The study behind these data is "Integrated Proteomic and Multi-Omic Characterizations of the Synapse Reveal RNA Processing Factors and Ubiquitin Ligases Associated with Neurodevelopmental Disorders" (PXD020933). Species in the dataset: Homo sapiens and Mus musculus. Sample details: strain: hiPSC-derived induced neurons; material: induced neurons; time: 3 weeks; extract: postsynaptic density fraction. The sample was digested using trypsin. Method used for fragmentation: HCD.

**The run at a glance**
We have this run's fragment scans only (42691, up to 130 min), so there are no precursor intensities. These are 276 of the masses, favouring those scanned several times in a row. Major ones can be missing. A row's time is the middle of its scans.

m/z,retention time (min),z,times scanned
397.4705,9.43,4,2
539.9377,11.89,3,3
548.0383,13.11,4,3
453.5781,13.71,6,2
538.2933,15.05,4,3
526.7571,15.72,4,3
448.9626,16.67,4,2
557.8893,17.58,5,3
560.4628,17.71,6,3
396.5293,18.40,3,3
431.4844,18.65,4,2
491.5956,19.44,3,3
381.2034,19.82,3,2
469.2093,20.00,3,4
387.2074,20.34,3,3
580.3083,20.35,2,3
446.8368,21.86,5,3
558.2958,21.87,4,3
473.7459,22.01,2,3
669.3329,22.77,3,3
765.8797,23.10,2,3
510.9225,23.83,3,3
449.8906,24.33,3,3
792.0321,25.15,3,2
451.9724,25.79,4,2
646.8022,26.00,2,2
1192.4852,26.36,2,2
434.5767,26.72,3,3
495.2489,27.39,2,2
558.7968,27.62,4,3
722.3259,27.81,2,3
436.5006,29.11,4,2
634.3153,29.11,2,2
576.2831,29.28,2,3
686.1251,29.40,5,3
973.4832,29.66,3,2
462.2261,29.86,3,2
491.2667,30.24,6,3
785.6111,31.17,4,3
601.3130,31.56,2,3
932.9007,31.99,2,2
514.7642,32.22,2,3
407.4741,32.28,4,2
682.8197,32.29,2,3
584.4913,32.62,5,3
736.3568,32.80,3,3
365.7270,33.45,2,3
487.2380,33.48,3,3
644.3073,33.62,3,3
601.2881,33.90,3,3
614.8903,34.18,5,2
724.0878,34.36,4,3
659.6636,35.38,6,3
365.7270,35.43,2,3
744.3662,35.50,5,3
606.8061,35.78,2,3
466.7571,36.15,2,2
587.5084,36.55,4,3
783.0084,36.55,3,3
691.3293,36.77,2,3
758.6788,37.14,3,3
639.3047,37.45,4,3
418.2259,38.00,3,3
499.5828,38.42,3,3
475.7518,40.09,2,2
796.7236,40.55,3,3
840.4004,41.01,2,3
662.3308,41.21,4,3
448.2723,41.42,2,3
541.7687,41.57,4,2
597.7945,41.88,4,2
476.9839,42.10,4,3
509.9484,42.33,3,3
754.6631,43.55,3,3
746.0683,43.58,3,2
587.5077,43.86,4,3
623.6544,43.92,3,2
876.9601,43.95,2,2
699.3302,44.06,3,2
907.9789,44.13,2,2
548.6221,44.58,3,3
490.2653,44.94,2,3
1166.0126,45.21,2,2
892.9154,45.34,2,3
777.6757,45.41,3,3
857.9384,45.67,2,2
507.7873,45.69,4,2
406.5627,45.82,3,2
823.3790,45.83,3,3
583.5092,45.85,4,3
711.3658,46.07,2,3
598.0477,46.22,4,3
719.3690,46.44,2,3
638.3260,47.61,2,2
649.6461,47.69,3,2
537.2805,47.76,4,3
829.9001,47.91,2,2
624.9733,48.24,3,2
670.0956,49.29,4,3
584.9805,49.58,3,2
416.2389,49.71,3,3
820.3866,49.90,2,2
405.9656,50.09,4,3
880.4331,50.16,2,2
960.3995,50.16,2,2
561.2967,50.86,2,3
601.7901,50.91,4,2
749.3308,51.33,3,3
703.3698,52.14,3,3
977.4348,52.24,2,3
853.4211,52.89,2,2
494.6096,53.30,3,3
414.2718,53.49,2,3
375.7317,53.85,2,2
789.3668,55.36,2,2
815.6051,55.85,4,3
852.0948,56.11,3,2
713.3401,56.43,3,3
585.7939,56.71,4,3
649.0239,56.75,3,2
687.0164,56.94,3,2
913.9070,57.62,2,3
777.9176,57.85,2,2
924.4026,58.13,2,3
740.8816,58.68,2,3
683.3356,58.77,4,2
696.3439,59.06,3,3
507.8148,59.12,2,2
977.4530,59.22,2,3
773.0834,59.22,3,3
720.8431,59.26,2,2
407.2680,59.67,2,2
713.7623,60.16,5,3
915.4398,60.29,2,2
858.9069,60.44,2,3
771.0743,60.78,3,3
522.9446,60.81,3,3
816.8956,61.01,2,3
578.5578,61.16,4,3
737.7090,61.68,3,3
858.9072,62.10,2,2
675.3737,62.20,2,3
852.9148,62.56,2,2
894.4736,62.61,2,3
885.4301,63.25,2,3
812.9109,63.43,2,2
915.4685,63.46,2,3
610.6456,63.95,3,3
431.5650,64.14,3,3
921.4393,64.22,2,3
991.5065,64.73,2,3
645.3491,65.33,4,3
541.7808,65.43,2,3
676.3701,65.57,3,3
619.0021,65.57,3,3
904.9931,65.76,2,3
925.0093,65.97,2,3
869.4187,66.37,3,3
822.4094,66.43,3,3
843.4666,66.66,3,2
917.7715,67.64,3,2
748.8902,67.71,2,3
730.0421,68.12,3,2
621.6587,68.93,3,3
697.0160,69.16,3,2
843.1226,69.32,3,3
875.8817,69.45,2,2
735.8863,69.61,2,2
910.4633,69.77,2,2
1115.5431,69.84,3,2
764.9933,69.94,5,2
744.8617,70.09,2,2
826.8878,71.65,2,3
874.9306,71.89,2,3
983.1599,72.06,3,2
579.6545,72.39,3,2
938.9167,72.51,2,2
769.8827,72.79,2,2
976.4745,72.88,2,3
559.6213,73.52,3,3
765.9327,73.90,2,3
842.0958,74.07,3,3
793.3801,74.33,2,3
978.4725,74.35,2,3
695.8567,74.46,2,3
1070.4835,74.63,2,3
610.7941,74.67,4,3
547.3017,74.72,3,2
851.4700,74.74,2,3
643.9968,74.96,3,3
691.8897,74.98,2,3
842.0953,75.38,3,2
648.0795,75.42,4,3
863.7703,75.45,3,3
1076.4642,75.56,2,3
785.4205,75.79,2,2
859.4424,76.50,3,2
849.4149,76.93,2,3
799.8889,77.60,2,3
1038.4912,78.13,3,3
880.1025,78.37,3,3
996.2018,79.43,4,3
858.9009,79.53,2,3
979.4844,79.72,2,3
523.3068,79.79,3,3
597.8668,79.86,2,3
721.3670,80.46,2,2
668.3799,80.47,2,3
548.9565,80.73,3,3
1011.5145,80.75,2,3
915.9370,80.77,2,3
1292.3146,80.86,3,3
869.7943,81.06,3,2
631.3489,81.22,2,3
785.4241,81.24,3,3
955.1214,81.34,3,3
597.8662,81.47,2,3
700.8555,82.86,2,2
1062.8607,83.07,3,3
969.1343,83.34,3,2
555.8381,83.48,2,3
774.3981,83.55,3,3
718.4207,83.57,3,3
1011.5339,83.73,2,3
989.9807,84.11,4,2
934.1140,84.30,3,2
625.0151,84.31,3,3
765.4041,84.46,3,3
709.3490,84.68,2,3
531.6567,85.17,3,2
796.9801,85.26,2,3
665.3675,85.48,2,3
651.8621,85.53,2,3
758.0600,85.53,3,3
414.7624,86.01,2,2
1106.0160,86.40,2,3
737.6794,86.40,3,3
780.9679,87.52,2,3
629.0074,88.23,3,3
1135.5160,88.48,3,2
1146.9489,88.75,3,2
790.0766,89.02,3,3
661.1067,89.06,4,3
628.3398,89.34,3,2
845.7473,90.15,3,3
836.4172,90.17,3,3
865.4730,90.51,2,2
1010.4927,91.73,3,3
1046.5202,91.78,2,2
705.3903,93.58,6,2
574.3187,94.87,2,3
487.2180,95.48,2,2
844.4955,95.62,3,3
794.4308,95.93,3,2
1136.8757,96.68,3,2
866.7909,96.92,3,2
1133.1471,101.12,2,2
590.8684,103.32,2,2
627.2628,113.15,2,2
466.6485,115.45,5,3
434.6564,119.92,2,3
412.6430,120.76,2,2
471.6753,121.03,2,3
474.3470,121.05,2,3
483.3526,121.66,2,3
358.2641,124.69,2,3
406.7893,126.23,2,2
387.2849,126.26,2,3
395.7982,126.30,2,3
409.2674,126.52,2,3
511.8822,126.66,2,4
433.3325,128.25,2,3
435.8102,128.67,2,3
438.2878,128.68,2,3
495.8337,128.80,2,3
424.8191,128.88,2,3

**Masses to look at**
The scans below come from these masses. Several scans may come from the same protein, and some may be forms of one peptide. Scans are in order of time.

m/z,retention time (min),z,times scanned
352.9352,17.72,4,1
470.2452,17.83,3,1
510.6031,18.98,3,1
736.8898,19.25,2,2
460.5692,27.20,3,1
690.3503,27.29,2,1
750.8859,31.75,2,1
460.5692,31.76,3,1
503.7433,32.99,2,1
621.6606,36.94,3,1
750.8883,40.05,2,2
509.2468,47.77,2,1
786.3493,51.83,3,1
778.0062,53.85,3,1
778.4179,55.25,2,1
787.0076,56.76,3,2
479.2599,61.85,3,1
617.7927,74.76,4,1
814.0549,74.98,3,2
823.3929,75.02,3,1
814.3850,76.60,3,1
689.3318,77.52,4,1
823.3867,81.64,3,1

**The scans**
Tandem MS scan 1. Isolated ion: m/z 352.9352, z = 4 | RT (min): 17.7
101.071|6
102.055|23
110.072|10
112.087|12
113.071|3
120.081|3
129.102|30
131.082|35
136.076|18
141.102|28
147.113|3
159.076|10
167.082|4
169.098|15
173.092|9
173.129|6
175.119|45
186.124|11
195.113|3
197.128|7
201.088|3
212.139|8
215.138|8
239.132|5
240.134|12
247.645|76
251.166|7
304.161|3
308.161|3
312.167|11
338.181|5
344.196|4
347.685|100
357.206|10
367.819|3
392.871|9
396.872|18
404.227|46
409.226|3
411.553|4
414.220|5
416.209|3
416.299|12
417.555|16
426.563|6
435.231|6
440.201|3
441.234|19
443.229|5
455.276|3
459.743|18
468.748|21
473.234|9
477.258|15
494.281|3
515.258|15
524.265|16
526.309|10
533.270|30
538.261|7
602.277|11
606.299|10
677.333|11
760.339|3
Annotation: y1 +R at 175.119 | y3 +YR at 494.281 | y3++ at 247.645 | y4++ +E at 312.167 | y5++ +A at 347.685 | y6++ +I at 404.227 | y7++ +E at 468.748 | y8++ +E at 533.270 | y9+++ +K[Carbamidomethyl] at 417.555 | y10+++ +A at 441.234 | b2 +SA at 159.076 | b3 +K[Carbamidomethyl] at 344.196 | b4 +E at 473.234 | b5 +E at 602.277 | y3-NH3 at 477.258 | y3-NH3++ at 239.132 | y4-NH3 at 606.299 | y5-NH3 at 677.333 | y7-H2O++ at 459.743 | y8-H2O++ at 524.265 | a2 at 131.082 | int(AE-CO) at 173.092 | int(AE) at 201.088 | Imm-E at 102.055 | Imm-R-NH3 at 112.087 | Imm-Y at 136.076
Ranking: {"SAK[Carbamidomethyl]EEIAEYRR": 0.90}
Source protein: Neurofilament medium polypeptide (NEFM, P07197)

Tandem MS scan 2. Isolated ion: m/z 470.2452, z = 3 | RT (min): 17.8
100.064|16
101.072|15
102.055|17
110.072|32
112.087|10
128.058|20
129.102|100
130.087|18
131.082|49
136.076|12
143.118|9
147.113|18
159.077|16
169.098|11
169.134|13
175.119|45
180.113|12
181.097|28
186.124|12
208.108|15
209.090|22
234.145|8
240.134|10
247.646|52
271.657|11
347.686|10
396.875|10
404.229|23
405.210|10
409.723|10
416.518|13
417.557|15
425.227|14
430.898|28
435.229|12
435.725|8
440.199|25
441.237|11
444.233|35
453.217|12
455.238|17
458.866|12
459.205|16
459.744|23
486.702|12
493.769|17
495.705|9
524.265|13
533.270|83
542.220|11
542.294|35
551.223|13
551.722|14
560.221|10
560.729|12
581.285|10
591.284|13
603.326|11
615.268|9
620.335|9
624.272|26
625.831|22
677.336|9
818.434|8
The same neutral mass as scan 1, at another charge and at about the same time. The peaks in common include scan 1's b2, y1, y3++, y5++, y6++, y8++, y9+++ and y10+++.
Annotation: y1 +R at 175.119 | y3++ +YR at 247.646 | y5++ +AE at 347.686 | y6++ +I at 404.229 | y8++ +EE at 533.270 | y9++ +K[Carbamidomethyl] at 625.831 | y9+++ at 417.557 | y10+++ +A at 441.237 | b2 +SA at 159.077 | y5-NH3 at 677.336 | y7-H2O++ at 459.744 | y8-H2O++ at 524.265 | a2 at 131.082 | Imm-E at 102.055 | Imm-R-NH3 at 112.087 | Imm-Y at 136.076
Ranking: {"SAK[Carbamidomethyl]EEIAEYRR": 0.75}
Source protein: Neurofilament medium polypeptide (NEFM, P07197), if the peptide is right

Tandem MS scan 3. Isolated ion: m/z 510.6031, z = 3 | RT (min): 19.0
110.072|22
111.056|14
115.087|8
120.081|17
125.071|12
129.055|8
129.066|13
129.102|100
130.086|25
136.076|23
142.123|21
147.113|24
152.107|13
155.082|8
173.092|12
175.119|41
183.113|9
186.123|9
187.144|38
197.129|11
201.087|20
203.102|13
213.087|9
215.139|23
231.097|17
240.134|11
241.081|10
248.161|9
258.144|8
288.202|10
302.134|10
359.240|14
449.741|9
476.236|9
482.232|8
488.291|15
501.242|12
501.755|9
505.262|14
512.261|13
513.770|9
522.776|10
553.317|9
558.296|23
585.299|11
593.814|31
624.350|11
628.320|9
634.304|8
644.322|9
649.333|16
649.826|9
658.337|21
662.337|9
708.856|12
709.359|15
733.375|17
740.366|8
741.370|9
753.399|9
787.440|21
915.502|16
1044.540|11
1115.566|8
Annotation: y1 +R at 175.119 | y2 +I at 288.202 | y3 +A at 359.240 | y4 +E at 488.291 | y6 +NK[Carbamidomethyl] at 787.440 | y7 +Q at 915.502 | y8 +E at 1044.540 | y8++ at 522.776 | y9 +A at 1115.566 | y9++ at 558.296 | y10++ +A at 593.814 | y11++ +E at 658.337 | y12++ +T at 708.856 | b2 +LT at 215.139 | y7-NH3++ at 449.741 | y8-H2O++ at 513.770 | y10-NH3++ at 585.299 | y11-H2O++ at 649.333 | y11-NH3++ at 649.826 | b2-H2O at 197.129 | a2 at 187.144 | int(TEA) at 302.134 | y12++ iso1 at 709.359
Ranking: {"LTEAAEQNK[Carbamidomethyl]EAIR": 0.70}
Source protein: Neurofilament medium polypeptide (NEFM, P07197), if the peptide is right

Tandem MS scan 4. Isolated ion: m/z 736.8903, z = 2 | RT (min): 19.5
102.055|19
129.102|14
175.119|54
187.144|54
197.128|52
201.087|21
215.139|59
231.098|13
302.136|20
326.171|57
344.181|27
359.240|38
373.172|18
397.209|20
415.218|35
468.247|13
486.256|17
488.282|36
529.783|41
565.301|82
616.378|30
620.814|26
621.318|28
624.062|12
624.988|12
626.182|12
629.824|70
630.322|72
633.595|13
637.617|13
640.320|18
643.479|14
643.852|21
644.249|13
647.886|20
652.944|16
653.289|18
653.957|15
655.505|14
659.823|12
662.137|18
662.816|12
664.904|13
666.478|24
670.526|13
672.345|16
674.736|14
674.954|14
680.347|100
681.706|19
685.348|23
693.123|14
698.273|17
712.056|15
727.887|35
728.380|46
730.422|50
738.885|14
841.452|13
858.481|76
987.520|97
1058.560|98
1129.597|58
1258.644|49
Annotation: y1 +R at 175.119 | y3 +AI at 359.240 | y4 +E at 488.282 | y5 +K at 616.378 | y6 +N at 730.422 | y7 +Q at 858.481 | y8 +E at 987.520 | y9 +A at 1058.560 | y9++ at 529.783 | y10 +A at 1129.597 | y10++ at 565.301 | y11 +E at 1258.644 | y11++ at 629.824 | y12++ +T at 680.347 | b2 +LT at 215.139 | b3 +E at 344.181 | b4 +A at 415.218 | b5 +A at 486.256 | y7-NH3 at 841.452 | y11-H2O++ at 620.814 | b2-H2O at 197.128 | b3-H2O at 326.171 | b4-H2O at 397.209 | b5-H2O at 468.247 | a2 at 187.144 | precursor-H2O++ at 727.887 | precursor-NH3++ at 728.380 | int(EA) at 201.087 | int(TE) at 231.098 | int(TEA) at 302.136 | int(TEAA) at 373.172 | Imm-E at 102.055 | y11-H2O++ iso1 at 621.318 | y11++ iso1 at 630.322
Ranking: {"LTEAAEQNKEAIR": 0.99}
Source protein: Neurofilament medium polypeptide (NEFM, P07197)

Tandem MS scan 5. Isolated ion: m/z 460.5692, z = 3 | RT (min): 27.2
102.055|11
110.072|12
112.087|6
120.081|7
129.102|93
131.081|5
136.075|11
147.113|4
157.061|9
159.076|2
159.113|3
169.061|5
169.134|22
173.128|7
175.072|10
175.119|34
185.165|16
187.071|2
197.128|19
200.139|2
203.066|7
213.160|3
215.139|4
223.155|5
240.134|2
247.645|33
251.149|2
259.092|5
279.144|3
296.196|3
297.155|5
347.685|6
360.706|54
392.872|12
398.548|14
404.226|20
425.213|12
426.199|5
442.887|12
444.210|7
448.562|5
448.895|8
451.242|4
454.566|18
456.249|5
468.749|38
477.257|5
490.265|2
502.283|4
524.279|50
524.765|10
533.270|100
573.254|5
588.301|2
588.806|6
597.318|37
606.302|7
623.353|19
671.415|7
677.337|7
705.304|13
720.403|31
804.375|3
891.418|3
Annotation: y1 +R at 175.119 | y3++ +YR at 247.645 | y5++ +AE at 347.685 | y6++ +I at 404.226 | y7++ +E at 468.749 | y8++ +E at 533.270 | y9++ +K at 597.318 | y9+++ at 398.548 | b2 +S[Formyl]A at 187.071 | b4 +KE at 444.210 | b5 +E at 573.254 | y3-NH3 at 477.257 | y4-NH3 at 606.302 | y5-NH3 at 677.337 | y9-NH3++ at 588.806 | b2-H2O at 169.061 | b3-H2O at 297.155 | b4-H2O at 426.199 | a2 at 159.076 | precursor-H2O+++ at 454.566 | int(AK) at 200.139 | int(EE) at 259.092 | Imm-E at 102.055 | Imm-R-NH3 at 112.087 | Imm-Y at 136.075
Ranking: {"S[Formyl]AKEEIAEYRR": 0.50, "[Formyl]-SAKEEIAEYRR": 0.35}
Localization is not certain.
Source protein: Neurofilament medium polypeptide (NEFM, P07197)

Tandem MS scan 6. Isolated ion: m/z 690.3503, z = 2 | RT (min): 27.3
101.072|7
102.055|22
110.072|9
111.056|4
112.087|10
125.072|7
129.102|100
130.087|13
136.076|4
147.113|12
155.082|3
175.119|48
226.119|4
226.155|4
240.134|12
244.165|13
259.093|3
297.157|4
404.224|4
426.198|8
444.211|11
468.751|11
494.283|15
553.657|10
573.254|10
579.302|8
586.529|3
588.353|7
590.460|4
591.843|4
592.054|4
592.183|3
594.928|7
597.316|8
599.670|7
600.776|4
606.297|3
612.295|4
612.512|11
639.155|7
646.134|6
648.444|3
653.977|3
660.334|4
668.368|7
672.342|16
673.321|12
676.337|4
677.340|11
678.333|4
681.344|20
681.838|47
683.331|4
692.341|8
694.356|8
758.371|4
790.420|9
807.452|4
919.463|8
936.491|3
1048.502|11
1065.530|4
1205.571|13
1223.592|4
Relative to scan 1, the neutral mass is about 29.03 Da lighter. The peaks in common include that scan's y1, y3, y6++ and y7++. Shifted by that mass: that scan's b4 to 444.211, b5 to 573.254.
Annotation: y1 +R at 175.119 | y3 +YR at 494.283 | y5 +AE at 694.356 | y6 +I at 807.452 | y6++ at 404.224 | y7 +E at 936.491 | y7++ at 468.751 | y8 +E at 1065.530 | y9++ +K at 597.316 | b4 at 444.211 | b5 +E at 573.254 | b10 at 1205.571 | y4-NH3 at 606.297 | y5-NH3 at 677.340 | y6-NH3 at 790.420 | y7-NH3 at 919.463 | y8-NH3 at 1048.502 | b3-H2O at 297.157 | b4-H2O at 426.198 | precursor-H2O++ at 681.344 | precursor-NH3++ at 681.838 | int(EE) at 259.093 | Imm-E at 102.055 | Imm-R-NH3 at 112.087 | Imm-Y at 136.076
Ranking: {"[Formyl]-SAKEEIAEYRR": 0.80, "S[Formyl]AKEEIAEYRR": 0.05}
Localization is not certain.
Source protein: Neurofilament medium polypeptide (NEFM, P07197)

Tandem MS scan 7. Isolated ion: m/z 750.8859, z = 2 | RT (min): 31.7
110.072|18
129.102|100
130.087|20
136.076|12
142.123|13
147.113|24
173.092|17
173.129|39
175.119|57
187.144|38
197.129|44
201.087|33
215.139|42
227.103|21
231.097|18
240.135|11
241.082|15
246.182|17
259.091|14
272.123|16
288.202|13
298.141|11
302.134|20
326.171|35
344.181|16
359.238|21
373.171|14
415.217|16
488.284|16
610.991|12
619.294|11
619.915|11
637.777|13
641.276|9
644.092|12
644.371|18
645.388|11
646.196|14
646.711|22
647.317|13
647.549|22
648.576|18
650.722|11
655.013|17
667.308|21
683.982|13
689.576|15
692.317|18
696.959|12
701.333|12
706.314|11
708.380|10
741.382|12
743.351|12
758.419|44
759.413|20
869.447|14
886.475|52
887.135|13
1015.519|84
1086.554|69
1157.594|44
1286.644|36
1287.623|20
Relative to scan 4, the neutral mass is about 27.99 Da heavier. Shared peaks include scan 4's b2, b3, b4, y1, y3 and y4. Moved by the same mass: that scan's y5 to 644.371, y6 to 758.419, y7 to 886.475, y8 to 1015.519, y9 to 1086.554.
Annotation: y1 +R at 175.119 | y2 +I at 288.202 | y3 +A at 359.238 | y4 +E at 488.284 | y5 +K[Formyl] at 644.371 | y6 +N at 758.419 | y7 +Q at 886.475 | y8 +E at 1015.519 | y9 +A at 1086.554 | y10 +A at 1157.594 | y11 +E at 1286.644 | b2 +LT at 215.139 | b3 +E at 344.181 | b4 +A at 415.217 | b7 +AEQ at 743.351 | y6-NH3 at 741.382 | y7-NH3 at 869.447 | b2-H2O at 197.129 | b3-H2O at 326.171 | a2 at 187.144 | int(EA-CO) at 173.092 | int(EA) at 201.087 | int(TE) at 231.097 | int(EAA) at 272.123 | int(TEA) at 302.134 | int(TEAA) at 373.171
Ranking: {"LTEAAEQNK[Formyl]EAIR": 0.90}
Source protein: Neurofilament medium polypeptide (NEFM, P07197)

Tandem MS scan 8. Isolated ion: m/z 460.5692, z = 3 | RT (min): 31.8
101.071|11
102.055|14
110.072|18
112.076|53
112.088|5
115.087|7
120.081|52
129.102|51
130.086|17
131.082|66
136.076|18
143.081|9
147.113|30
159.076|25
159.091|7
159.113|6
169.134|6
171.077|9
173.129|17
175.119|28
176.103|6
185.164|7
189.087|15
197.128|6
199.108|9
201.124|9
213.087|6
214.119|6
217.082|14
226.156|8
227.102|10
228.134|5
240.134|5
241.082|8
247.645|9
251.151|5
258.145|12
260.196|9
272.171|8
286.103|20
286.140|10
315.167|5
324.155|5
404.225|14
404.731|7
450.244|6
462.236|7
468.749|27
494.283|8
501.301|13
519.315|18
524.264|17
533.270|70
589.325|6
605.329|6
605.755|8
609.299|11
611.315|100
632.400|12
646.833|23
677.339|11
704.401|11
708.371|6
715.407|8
Compared with scan 1, the neutral mass is about 29.03 Da lighter. The peaks in common include scan 1's b2, y1, y3, y3++, y6++, y7++ and y8++. Shifted by that mass: scan 1's b3 to 315.167.
Annotation: y1 +R at 175.119 | y3 +YR at 494.283 | y3++ at 247.645 | y6++ +IAE at 404.225 | y7++ +E at 468.749 | y8++ +E at 533.270 | y9++ +K[Formyl] at 611.315 | y10++ +A at 646.833 | b2 +SA at 159.076 | b3 +K[Formyl] at 315.167 | y5-NH3 at 677.339 | y8-H2O++ at 524.264 | a2 at 131.082 | int(AK[Formyl]) at 228.134 | int(K[Formyl]E-CO) at 258.145 | int(K[Formyl]E) at 286.140 | Imm-E at 102.055 | Imm-R-NH3 at 112.088 | Imm-Y at 136.076
Ranking: {"SAK[Formyl]EEIAEYRR": 0.90}
Source protein: Neurofilament medium polypeptide (NEFM, P07197)

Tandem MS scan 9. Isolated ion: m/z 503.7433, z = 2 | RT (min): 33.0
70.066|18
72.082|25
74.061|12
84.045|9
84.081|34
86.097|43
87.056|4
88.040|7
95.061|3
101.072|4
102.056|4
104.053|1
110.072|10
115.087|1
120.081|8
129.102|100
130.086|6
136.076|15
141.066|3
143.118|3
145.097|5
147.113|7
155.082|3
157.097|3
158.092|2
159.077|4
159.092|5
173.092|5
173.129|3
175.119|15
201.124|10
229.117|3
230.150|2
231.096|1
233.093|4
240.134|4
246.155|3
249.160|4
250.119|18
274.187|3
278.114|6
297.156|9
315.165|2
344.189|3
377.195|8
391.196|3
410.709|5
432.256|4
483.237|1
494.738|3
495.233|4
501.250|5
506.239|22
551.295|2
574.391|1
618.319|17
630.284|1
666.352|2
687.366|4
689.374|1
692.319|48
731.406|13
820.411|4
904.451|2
Annotation: y1 +R at 175.119 | y2 +A at 246.155 | y3 +M at 377.195 | y4 +E at 506.239 | y5 +W at 692.319 | y6 +K at 820.411 | y6++ at 410.709 | b3 +[Formyl]-GTK at 315.165 | b4 +W at 501.250 | b5 +E at 630.284 | y1-NH3 at 158.092 | b3-H2O at 297.156 | b4-H2O at 483.237 | a2 at 159.077 | precursor-H2O++ at 494.738 | precursor-NH3++ at 495.233 | Imm-T at 74.061 | Imm-E-H2O at 84.045 | Imm-K-NH3 at 84.081 | Imm-E at 102.056 | Imm-M at 104.053 | Imm-W at 159.092
Ranking: {"[Formyl]-GTKWEMAR": 0.70, "GT[Formyl]KWEMAR": 0.15}
Localization is not certain.
Source protein: Neurofilament medium polypeptide (NEFM, P07197)

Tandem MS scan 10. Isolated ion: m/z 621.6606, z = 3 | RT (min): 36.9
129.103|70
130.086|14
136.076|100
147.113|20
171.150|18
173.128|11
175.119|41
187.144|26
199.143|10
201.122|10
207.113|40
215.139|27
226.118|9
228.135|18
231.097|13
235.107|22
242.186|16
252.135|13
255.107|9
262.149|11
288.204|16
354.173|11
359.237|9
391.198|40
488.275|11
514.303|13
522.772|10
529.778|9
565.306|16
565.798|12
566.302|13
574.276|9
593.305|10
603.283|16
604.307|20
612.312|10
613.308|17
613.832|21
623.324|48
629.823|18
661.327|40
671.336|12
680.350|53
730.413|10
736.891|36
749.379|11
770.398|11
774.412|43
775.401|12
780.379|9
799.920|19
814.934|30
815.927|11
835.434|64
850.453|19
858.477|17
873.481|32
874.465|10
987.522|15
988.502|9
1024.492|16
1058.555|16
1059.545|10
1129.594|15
Compared with scan 7, this peptide measures about 362.20 Da heavier. Shared peaks include that scan's y1, y2, y3 and y4.
Annotation: y1 +R at 175.119 | y2 +I at 288.204 | y3 +A at 359.237 | y4 +E at 488.275 | y6 +NK at 730.413 | y7 +Q at 858.477 | y8 +E at 987.522 | y9 +A at 1058.555 | y9++ at 529.778 | y10 +A at 1129.594 | y10++ at 565.306 | y11++ +E at 629.823 | y12++ +T at 680.350 | y13++ +L at 736.891 | y14++ +K[Formyl] at 814.934 | y15++ +A at 850.453 | b2 +YA at 235.107 | b3 +K[Formyl] at 391.198 | y12-H2O++ at 671.336 | a2 at 207.113 | int(LT-CO) at 187.144 | int(LT) at 215.139 | int(AK[Formyl]) at 228.135 | int(TE) at 231.097 | Imm-Y at 136.076
Ranking: {"YAK[Formyl]LTEAAEQNKEAIR": 0.90}
Source protein: Neurofilament medium polypeptide (NEFM, P07197)

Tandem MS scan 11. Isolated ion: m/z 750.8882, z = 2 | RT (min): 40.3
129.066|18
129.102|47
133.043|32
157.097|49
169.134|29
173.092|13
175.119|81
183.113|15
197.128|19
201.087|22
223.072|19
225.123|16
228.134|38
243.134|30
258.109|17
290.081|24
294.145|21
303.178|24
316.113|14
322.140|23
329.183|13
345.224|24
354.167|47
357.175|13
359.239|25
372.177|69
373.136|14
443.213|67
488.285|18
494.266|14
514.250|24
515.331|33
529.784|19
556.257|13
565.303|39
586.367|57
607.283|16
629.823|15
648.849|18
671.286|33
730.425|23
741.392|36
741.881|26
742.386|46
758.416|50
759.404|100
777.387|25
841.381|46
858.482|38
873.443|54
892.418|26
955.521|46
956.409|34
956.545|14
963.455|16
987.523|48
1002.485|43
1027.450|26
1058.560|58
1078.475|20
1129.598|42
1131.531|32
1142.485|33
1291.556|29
Same precursor as scan 7, but 9 min later. A modification may sit on another residue here, which would move the fragments between the two sites. Recurring here: that scan's y1, y3 and y4.
Annotation: y1 +R at 175.119 | y3 +AI at 359.239 | y4 +E at 488.285 | y6 +NK at 730.425 | y7 +Q at 858.482 | y8 +E at 987.523 | y8++ at 494.266 | y9 +A at 1058.560 | y9++ at 529.784 | y10 +A at 1129.598 | y10++ at 565.303 | y11++ +E at 629.823 | b2 +[Formyl]-LT at 243.134 | b3 +E at 372.177 | b4 +A at 443.213 | b5 +A at 514.250 | b11++ at 607.283 | b2-H2O at 225.123 | b3-H2O at 354.167 | precursor-H2O++ at 741.881 | int(KEA) at 329.183 | precursor-H2O++ iso1 at 742.386
Ranking: {"[Formyl]-LTEAAEQNKEAIR": 0.85}
Source protein: Neurofilament medium polypeptide (NEFM, P07197)

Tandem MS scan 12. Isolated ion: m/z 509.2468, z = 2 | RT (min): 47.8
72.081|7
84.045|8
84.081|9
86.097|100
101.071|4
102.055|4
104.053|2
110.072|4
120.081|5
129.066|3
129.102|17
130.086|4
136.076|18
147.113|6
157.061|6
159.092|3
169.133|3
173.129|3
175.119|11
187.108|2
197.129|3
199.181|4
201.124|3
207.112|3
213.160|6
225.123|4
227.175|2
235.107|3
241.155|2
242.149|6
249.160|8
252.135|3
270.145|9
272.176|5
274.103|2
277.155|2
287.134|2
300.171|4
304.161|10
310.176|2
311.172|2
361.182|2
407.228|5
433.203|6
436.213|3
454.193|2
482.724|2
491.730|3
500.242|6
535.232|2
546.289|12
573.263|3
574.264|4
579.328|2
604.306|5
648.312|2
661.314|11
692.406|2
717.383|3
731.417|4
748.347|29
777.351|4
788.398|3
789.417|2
Annotation: y1 +R at 175.119 | y2 +E at 304.161 | y3 +E at 433.203 | y4 +I at 546.289 | y5 +D at 661.314 | y6 +S at 748.347 | b1 +[Formyl]-Q at 157.061 | b2 +L at 270.145 | y2-NH3 at 287.134 | b2-H2O at 252.135 | b4-H2O at 454.193 | a1 at 129.066 | a2 at 242.149 | precursor-H2O++ at 500.242 | int(LS-CO) at 173.129 | int(LS) at 201.124 | Imm-E-H2O at 84.045 | Imm-L/I at 86.097 | Imm-Q at 101.071 | Imm-E at 102.055
Ranking: {"[Formyl]-QLSDIEER": 0.90}
Source protein: Neurofilament medium polypeptide (NEFM, P07197)

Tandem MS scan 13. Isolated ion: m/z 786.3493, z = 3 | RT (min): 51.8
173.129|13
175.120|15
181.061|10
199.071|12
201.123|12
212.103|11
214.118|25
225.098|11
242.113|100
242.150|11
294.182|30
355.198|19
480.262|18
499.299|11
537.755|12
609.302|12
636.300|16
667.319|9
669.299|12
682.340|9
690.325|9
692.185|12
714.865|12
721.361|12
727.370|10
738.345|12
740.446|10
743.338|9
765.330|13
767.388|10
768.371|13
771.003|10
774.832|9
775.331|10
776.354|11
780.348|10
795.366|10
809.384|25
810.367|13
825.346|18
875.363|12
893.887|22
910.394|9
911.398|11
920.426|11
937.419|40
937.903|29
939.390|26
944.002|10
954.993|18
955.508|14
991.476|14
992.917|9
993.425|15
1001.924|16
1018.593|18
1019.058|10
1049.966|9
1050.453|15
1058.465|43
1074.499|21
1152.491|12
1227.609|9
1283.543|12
Annotation: y2 +FK at 294.182 | y3 +W at 480.262 | y4 +E at 609.302 | y5 +E at 738.345 | y6 +A at 809.384 | y8 +HQ at 1074.499 | y8++ at 537.755 | y13++ at 825.346 | y14++ +H at 893.887 | y16++ +ES at 1001.924 | y17++ +L at 1058.465 | b2 +[Delta:H(2)C(2)]-SQ at 242.113 | b3 +L at 355.198 | b7 at 795.366 | b8 +D at 910.394 | b10 +QN at 1152.491 | b11 +M at 1283.543 | b13++ +HQ at 774.832 | b16++ +AEE at 939.390 | y7-NH3 at 920.426 | y16-H2O++ at 992.917 | b6-H2O at 690.325 | a2 at 214.118 | precursor-H2O+++ at 780.348 | int(SH) at 225.098 | int(QL) at 242.150 | b13++ iso1 at 775.331 | b8 iso1 at 911.398 | y16-H2O++ iso1 at 993.425
Ranking: {"[Delta:H(2)C(2)]-SQLESHSDQNMHQAEEWFK": 0.75}
Source protein: Neurofilament medium polypeptide (NEFM, P07197), if the peptide is right

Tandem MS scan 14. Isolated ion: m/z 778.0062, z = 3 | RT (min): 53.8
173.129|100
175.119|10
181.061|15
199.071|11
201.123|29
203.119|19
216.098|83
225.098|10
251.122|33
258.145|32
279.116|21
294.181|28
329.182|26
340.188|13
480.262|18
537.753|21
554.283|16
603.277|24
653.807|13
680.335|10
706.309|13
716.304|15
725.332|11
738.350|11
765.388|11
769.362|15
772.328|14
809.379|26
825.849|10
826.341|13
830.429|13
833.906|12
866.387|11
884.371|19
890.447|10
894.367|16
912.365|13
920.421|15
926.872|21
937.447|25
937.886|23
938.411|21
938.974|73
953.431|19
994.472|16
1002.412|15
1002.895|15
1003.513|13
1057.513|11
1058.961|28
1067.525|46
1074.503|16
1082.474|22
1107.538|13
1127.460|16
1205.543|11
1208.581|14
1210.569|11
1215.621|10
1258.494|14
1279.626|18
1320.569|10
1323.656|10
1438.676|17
Annotation: y2 +FK at 294.181 | y3 +W at 480.262 | y5 +EE at 738.350 | y6 +A at 809.379 | y7 +Q at 937.447 | y8 +H at 1074.503 | y8++ at 537.753 | y9 +M at 1205.543 | y9++ at 603.277 | y10 +N[Deamidated] at 1320.569 | y13++ +SDQ at 825.849 | y14++ +H at 894.367 | y15++ +S at 937.886 | y16++ +E at 1002.412 | y17++ +L at 1058.961 | y17+++ at 706.309 | b2 +SQ at 216.098 | b3 +L at 329.182 | b8 at 884.371 | b10 +QN[Deamidated] at 1127.460 | b11 +M at 1258.494 | b16++ at 926.872 | y7-NH3 at 920.421 | y11-NH3++ at 716.304 | b2-NH3 at 199.071 | precursor-NH3+++ at 772.328 | int(SH) at 225.098
Ranking: {"SQLESHSDQN[Deamidated]MHQAEEWFK": 0.98}
Source protein: Neurofilament medium polypeptide (NEFM, P07197)

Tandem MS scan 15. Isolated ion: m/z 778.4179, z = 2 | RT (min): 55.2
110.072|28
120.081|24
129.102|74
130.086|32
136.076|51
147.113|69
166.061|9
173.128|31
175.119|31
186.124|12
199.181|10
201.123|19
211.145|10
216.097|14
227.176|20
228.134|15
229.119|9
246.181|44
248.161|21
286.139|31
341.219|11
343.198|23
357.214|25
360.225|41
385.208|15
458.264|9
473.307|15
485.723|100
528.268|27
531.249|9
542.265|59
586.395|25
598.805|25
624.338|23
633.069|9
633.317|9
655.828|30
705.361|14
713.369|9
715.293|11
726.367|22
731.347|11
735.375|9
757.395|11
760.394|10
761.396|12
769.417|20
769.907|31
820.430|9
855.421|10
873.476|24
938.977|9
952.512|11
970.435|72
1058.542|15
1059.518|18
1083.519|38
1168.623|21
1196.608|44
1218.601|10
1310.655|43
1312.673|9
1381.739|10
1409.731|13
Annotation: y1 +K at 147.113 | y2 +V at 246.181 | y3 +N at 360.225 | y4 +L at 473.307 | y5 +L at 586.395 | b1 +[Formyl]-H at 166.061 | b6 at 855.421 | b7 +D at 970.435 | b7++ at 485.723 | b8 +L at 1083.519 | b8++ at 542.265 | b9 +L at 1196.608 | b9++ at 598.805 | b10 +N at 1310.655 | b10++ at 655.828 | b11 +V at 1409.731 | b11++ at 705.361 | y1-H2O at 129.102 | y1-NH3 at 130.086 | y3-NH3 at 343.198 | precursor-H2O++ at 769.417 | precursor-NH3++ at 769.907 | int(LL-CO) at 199.181 | int(DL-CO) at 201.123 | int(LL) at 227.176 | int(LN) at 228.134 | int(DL) at 229.119 | int(LLN) at 341.219 | Imm-H at 110.072 | Imm-Y at 136.076
Ranking: {"[Formyl]-HLREYQDLLNVK": 0.80}
Source protein: Neurofilament medium polypeptide (NEFM, P07197) (or a close relative), if the peptide is right

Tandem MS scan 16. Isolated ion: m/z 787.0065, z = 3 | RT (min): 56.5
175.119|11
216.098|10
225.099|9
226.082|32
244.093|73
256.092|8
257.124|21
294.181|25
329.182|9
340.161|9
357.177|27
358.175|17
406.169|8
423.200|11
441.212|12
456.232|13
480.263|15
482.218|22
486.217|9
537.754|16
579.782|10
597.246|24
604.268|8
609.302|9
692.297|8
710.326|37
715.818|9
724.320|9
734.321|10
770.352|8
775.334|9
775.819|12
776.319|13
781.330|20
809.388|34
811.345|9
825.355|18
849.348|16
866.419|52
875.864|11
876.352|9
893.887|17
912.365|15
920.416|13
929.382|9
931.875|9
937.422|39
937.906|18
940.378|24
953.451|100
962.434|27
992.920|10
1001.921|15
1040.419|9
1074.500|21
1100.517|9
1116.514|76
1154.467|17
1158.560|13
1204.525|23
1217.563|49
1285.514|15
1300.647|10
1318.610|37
Relative to scan 14, this peptide measures about 27.00 Da heavier. The peaks in common include that scan's y2, y3, y6, y8 and y8++. Shifted by that mass, divided by the ion's charge: scan 14's b10 to 1154.467, b11 to 1285.514, b16++ to 940.378.
Annotation: y2 +FK at 294.181 | y3 +W at 480.263 | y4 +E at 609.302 | y6 +AE at 809.388 | y8 +HQ at 1074.500 | y8++ at 537.754 | y11++ +QNM at 724.320 | y13++ +SD at 825.355 | y14++ +H at 893.887 | y16++ +ES at 1001.921 | b2 +[Formyl]-SQ at 244.093 | b3 +L at 357.177 | b4 +E at 486.217 | b8 at 912.365 | b9 +Q at 1040.419 | b10 +N at 1154.467 | b11 +M at 1285.514 | b13++ +HQ at 775.819 | b14++ +A at 811.345 | b15++ +E at 875.864 | b16++ +E at 940.378 | y7-NH3 at 920.416 | y11-NH3++ at 715.818 | y16-H2O++ at 992.920 | b2-H2O at 226.082 | b6-H2O at 692.297 | b16-NH3++ at 931.875 | a2 at 216.098 | a3 at 329.182 | precursor-NH3+++ at 781.330 | int(SH) at 225.099 | b13++ iso1 at 776.319
Ranking: {"[Formyl]-SQLESHSDQNMHQAEEWFK": 0.60, "S[Formyl]QLESHSDQNMHQAEEWFK": 0.25}
Localization is not certain.
Source protein: Neurofilament medium polypeptide (NEFM, P07197)

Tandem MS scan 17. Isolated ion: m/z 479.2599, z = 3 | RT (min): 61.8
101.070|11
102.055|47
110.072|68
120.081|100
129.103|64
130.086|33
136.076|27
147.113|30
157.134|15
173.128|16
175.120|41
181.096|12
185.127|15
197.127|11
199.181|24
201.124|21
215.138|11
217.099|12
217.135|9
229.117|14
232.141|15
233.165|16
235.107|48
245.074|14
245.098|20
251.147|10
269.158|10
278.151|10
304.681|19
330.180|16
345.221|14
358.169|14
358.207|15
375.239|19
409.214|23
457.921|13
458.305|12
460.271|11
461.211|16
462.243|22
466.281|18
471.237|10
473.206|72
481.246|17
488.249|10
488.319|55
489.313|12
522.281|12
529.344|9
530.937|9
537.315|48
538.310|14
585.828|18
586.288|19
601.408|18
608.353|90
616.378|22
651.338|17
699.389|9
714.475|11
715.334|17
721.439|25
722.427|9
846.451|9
Annotation: y1 +K at 147.113 | y3 +YR at 466.281 | y4 +A at 537.315 | y4++ at 269.158 | y5 +A at 608.353 | y5++ at 304.681 | y6 +I at 721.439 | b2 +[Delta:H(2)C(2)]-M[Oxidation]A at 245.098 | b4 +LD at 473.206 | b5 +I at 586.288 | b6 +E at 715.334 | y1-H2O at 129.103 | y1-NH3 at 130.086 | b2-CH4SO at 181.096 | b6-CH4SO at 651.338 | a2 at 217.099 | a3 at 330.180 | int(AAYR) at 462.243 | Imm-E at 102.055 | Imm-Y at 136.076
Ranking: {"[Delta:H(2)C(2)]-M[Oxidation]ALDIEIAAYRK": 0.90}
Source protein: Neurofilament medium polypeptide (NEFM, P07197) (or a close relative)

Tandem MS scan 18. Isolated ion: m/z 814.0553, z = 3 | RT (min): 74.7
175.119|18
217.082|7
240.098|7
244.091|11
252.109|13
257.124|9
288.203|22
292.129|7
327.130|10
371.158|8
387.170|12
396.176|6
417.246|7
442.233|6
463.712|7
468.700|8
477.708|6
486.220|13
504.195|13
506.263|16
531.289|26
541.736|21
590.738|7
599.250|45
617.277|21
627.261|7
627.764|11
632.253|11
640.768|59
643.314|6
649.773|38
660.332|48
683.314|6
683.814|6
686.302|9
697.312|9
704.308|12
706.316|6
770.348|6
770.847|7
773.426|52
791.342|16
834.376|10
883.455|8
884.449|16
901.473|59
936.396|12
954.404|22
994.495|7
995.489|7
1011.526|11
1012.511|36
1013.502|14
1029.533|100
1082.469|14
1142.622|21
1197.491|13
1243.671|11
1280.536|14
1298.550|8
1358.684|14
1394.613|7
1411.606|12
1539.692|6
Annotation: y1 +R at 175.119 | y2 +L at 288.203 | y3 +E at 417.246 | y4 +N at 531.289 | y5 +E at 660.332 | y7 +QL at 901.473 | y8 +Q at 1029.533 | y9 +I at 1142.622 | y10 +T at 1243.671 | y11 +D at 1358.684 | b2 +HN at 252.109 | b4 +HD at 504.195 | b5 +L at 617.277 | b6 +S at 704.308 | b7 +S at 791.342 | b7++ at 396.176 | b8 +Y at 954.404 | b8++ at 477.708 | b9 +Q at 1082.469 | b9++ at 541.736 | b10 +D at 1197.491 | b10++ at 599.250 | b11 +T at 1298.550 | b11++ at 649.773 | b12++ +I at 706.316 | b13 +Q at 1539.692 | b13++ at 770.348 | b14++ +Q at 834.376 | y7-H2O at 883.455 | y7-NH3 at 884.449 | y7-H2O++ at 442.233 | y8-H2O at 1011.526 | y8-NH3 at 1012.511 | y8-H2O++ at 506.263 | b3-H2O at 371.158 | b4-NH3++ at 244.091 | b6-H2O at 686.302 | b7-H2O++ at 387.170 | b8-H2O at 936.396 | b8-H2O++ at 468.700 | b10-NH3++ at 590.738 | b11-H2O at 1280.536 | b11-H2O++ at 640.768 | b12-NH3 at 1394.613 | b12-H2O++ at 697.312 | int(DT) at 217.082 | int(QQ) at 257.124 | int(YQ) at 292.129 | int(LENE) at 486.220 | b13++ iso1 at 770.847
Ranking: {"HNHDLSSYQDTIQQLENELR": 0.99}
Source protein: Neurofilament medium polypeptide (NEFM, P07197)

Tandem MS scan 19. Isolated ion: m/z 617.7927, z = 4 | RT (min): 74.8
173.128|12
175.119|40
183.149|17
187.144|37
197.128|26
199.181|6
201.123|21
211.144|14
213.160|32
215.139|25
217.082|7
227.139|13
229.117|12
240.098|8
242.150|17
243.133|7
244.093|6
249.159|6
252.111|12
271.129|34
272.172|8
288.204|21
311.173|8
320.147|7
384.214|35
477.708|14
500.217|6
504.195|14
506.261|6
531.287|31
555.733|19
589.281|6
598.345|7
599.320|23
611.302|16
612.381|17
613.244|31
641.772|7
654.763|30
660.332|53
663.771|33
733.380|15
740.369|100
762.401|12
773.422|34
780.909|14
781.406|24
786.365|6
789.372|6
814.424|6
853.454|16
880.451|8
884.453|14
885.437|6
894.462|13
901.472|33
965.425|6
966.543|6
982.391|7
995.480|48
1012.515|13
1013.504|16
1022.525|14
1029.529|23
Annotation: y1 +R at 175.119 | y2 +L at 288.204 | y4 +NE at 531.287 | y5 +E at 660.332 | y6 +L at 773.422 | y7 +Q at 901.472 | y8 +Q at 1029.529 | b2 +HN at 252.111 | b4 +HD at 504.195 | b8 at 982.391 | b9++ +Q at 555.733 | b10++ +D at 613.244 | b11++ +T at 663.771 | y7-NH3 at 884.453 | y8-NH3 at 1012.515 | y8-H2O++ at 506.261 | b11-H2O++ at 654.763
Ranking: {"HNHDLS[Formyl]SYQDTIQQLENELR": 0.40, "HNHDLSS[Formyl]YQDTIQQLENELR": 0.40}
Localization is not certain.
Source protein: Neurofilament medium polypeptide (NEFM, P07197)

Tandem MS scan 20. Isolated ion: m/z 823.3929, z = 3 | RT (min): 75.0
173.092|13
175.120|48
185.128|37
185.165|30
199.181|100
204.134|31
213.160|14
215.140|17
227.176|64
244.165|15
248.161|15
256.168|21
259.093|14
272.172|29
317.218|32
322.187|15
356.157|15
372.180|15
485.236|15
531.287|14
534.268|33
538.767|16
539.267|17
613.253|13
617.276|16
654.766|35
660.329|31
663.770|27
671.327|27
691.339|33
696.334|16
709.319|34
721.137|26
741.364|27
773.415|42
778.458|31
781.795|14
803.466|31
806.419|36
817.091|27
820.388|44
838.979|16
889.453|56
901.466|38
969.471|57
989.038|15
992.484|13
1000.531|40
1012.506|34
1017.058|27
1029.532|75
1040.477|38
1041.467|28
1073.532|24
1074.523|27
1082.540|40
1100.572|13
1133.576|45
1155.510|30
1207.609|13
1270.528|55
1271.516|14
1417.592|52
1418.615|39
Annotation: y1 +R at 175.120 | y4 +NEL at 531.287 | y5 +E at 660.329 | y6 +L at 773.415 | y7 +Q at 901.466 | y8 +Q at 1029.532 | y17++ at 1040.477 | b5 at 617.276 | b10++ at 613.253 | b11++ +T at 663.770 | y8-NH3 at 1012.506 | y11-NH3++ at 671.327 | b11-H2O++ at 654.766 | int(QLEN) at 485.236
Ranking: {"HNHDLS[Formyl]SYQDTIQQLENELR": 0.40, "HNHDLSS[Formyl]YQDTIQQLENELR": 0.40}
Localization is not certain.
Source protein: Neurofilament medium polypeptide (NEFM, P07197), if the peptide is right

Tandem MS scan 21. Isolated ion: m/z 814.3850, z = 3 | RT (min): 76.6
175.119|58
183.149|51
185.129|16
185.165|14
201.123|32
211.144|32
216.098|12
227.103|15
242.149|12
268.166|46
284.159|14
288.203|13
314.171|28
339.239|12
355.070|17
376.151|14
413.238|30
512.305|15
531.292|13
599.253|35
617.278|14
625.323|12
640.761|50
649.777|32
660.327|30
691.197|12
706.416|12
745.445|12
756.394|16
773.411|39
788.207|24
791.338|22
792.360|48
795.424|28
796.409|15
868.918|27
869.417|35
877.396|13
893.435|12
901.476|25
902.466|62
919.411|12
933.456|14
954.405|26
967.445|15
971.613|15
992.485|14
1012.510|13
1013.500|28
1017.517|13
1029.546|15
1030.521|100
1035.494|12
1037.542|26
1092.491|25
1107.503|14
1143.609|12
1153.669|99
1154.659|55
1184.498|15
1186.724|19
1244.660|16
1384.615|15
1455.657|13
Against scan 18, the neutral mass is about 0.99 Da heavier. The peaks in common include scan 18's b7, b8, b10++, b11++, y1, y2, y4 and y5. Moved by the same mass: that scan's y7 to 902.466, y8 to 1030.521, y9 to 1143.609, y10 to 1244.660.
Annotation: y1 +R at 175.119 | y2 +L at 288.203 | y4 +NE at 531.292 | y5 +E at 660.327 | y6 +L at 773.411 | y7 +Q[Deamidated] at 902.466 | y8 +Q at 1030.521 | y9 +I at 1143.609 | y10 +T at 1244.660 | y14++ at 869.417 | b5 at 617.278 | b7 +SS at 791.338 | b8 +Y at 954.405 | b10++ +QD at 599.253 | b11++ +T at 649.777 | y6-NH3 at 756.394 | y8-H2O at 1012.510 | y8-NH3 at 1013.500 | b11-H2O++ at 640.761
Ranking: {"HNHDLSSYQDTIQQ[Deamidated]LENELR": 0.70, "HNHDLSSYQDTIQ[Deamidated]QLENELR": 0.30}
Localization is not certain.
Source protein: Neurofilament medium polypeptide (NEFM, P07197)

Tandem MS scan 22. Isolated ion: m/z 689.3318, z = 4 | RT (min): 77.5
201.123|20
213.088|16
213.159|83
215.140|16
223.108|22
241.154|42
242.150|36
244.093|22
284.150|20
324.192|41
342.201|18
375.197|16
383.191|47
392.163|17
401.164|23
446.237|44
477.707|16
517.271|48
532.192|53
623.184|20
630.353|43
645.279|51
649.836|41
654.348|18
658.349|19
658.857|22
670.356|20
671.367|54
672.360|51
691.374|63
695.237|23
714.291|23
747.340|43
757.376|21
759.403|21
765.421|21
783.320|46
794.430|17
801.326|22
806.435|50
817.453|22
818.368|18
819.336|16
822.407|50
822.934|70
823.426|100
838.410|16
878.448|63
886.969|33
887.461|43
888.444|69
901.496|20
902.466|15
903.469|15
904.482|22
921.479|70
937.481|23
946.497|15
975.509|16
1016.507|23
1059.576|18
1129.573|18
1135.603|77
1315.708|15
Annotation: y7 at 817.453 | y8 +E at 946.497 | y9 +L at 1059.576 | y11 +QQ at 1315.708 | y11++ at 658.349 | y13++ +TI at 765.421 | y14++ +D at 822.934 | y15++ +Q at 886.969 | b4 at 532.192 | b5 +L at 645.279 | b7 +SS at 819.336 | y11-NH3++ at 649.836 | y15-NH3++ at 878.448 | b6-H2O at 714.291 | b7-H2O at 801.326 | b7-H2O++ at 401.164
Ranking: {"[Formyl]-HNHDLSSYQDTIQQLENELRGTK": 0.35}
Source protein: Neurofilament medium polypeptide (NEFM, P07197), if the peptide is right

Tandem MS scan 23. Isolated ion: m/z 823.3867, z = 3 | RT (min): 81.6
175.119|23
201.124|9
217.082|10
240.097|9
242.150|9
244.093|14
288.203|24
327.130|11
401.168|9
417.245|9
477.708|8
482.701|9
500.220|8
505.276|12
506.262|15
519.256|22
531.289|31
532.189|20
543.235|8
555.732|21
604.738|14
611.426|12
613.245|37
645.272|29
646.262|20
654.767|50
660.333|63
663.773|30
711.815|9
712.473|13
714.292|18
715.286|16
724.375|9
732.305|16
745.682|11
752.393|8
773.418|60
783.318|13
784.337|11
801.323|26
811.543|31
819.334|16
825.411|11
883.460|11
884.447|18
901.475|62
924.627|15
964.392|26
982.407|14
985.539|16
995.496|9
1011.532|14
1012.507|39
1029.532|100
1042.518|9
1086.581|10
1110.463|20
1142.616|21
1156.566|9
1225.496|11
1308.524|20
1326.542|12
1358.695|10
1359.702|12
Compared with scan 18, the neutral mass is about 27.99 Da heavier. The peaks in common include that scan's y2, y3, y4, y5, y7, y8, y9 and y11. Shifted by that mass: scan 18's b4 to 532.189, b5 to 645.272, b6 to 732.305, b7 to 819.334, b8 to 982.407.
Annotation: y1 +R at 175.119 | y2 +L at 288.203 | y3 +E at 417.245 | y4 +N at 531.289 | y5 +E at 660.333 | y6 +L at 773.418 | y7 +Q at 901.475 | y8 +Q at 1029.532 | y9 +I at 1142.616 | y11 +DT at 1358.695 | y13++ +YQ at 825.411 | b4 at 532.189 | b5 +L at 645.272 | b6 +S at 732.305 | b7 +S at 819.334 | b8 +Y at 982.407 | b9 +Q at 1110.463 | b9++ at 555.732 | b10 +D at 1225.496 | b10++ at 613.245 | b11 +T at 1326.542 | b11++ at 663.773 | b13++ +IQ at 784.337 | y7-H2O at 883.460 | y7-NH3 at 884.447 | y8-H2O at 1011.532 | y8-NH3 at 1012.507 | y8-H2O++ at 506.262 | b6-H2O at 714.292 | b6-NH3 at 715.286 | b7-H2O at 801.323 | b7-H2O++ at 401.168 | b8-H2O at 964.392 | b8-H2O++ at 482.701 | b10-NH3++ at 604.738 | b11-H2O at 1308.524 | b11-H2O++ at 654.767 | int(LS) at 201.124 | int(DT) at 217.082 | int(IQ) at 242.150 | int(QD) at 244.093 | y11 iso1 at 1359.702
Ranking: {"[Formyl]-HNHDLSSYQDTIQQLENELR": 0.80}
Source protein: Neurofilament medium polypeptide (NEFM, P07197), if the peptide is right

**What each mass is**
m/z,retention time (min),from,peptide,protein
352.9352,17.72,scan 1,SAK[Carbamidomethyl]EEIAEYRR,NEFM
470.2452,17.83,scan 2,SAK[Carbamidomethyl]EEIAEYRR (uncertain),"NEFM, if the peptide is right"
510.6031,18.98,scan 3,LTEAAEQNK[Carbamidomethyl]EAIR (uncertain),"NEFM, if the peptide is right"
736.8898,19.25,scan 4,LTEAAEQNKEAIR,NEFM
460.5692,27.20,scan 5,S[Formyl]AKEEIAEYRR (site uncertain),NEFM
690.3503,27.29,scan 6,[Formyl]-SAKEEIAEYRR (site uncertain),NEFM
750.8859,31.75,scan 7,LTEAAEQNK[Formyl]EAIR,NEFM
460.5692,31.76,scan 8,SAK[Formyl]EEIAEYRR,NEFM
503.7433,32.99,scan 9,[Formyl]-GTKWEMAR (site uncertain),NEFM
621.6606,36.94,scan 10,YAK[Formyl]LTEAAEQNKEAIR,NEFM
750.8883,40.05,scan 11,[Formyl]-LTEAAEQNKEAIR,NEFM
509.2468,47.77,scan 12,[Formyl]-QLSDIEER,NEFM
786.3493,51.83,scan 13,[Delta:H(2)C(2)]-SQLESHSDQNMHQAEEWFK (uncertain),"NEFM, if the peptide is right"
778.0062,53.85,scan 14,SQLESHSDQN[Deamidated]MHQAEEWFK,NEFM
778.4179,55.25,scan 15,[Formyl]-HLREYQDLLNVK (uncertain),"NEFM (or a close relative), if the peptide is right"
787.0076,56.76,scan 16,[Formyl]-SQLESHSDQNMHQAEEWFK (site uncertain),NEFM
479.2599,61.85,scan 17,[Delta:H(2)C(2)]-M[Oxidation]ALDIEIAAYRK,NEFM (or a close relative)
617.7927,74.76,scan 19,HNHDLS[Formyl]SYQDTIQQLENELR (site uncertain),NEFM
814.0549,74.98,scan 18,HNHDLSSYQDTIQQLENELR,NEFM
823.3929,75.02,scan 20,HNHDLS[Formyl]SYQDTIQQLENELR (only a guess),"NEFM, if the peptide is right"
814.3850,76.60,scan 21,HNHDLSSYQDTIQQ[Deamidated]LENELR (site uncertain),NEFM
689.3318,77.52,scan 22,[Formyl]-HNHDLSSYQDTIQQLENELRGTK (only a guess),"NEFM, if the peptide is right"
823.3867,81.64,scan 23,[Formyl]-HNHDLSSYQDTIQQLENELR (uncertain),"NEFM, if the peptide is right"

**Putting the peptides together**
- Scans 1, 4, 5, 6, 7, 8, 9, 10, 11, 12, 14, 16, 17, 18, 19 and 21: 8 peptides of Neurofilament medium polypeptide (NEFM, P07197). These scans cover residues 275-293, 296-322, 344-379 and 392-403 of its 916 residues. 1 of the peptides could also come from a close relative. Scans 2, 3, 13, 15, 20, 22 and 23 may belong here too.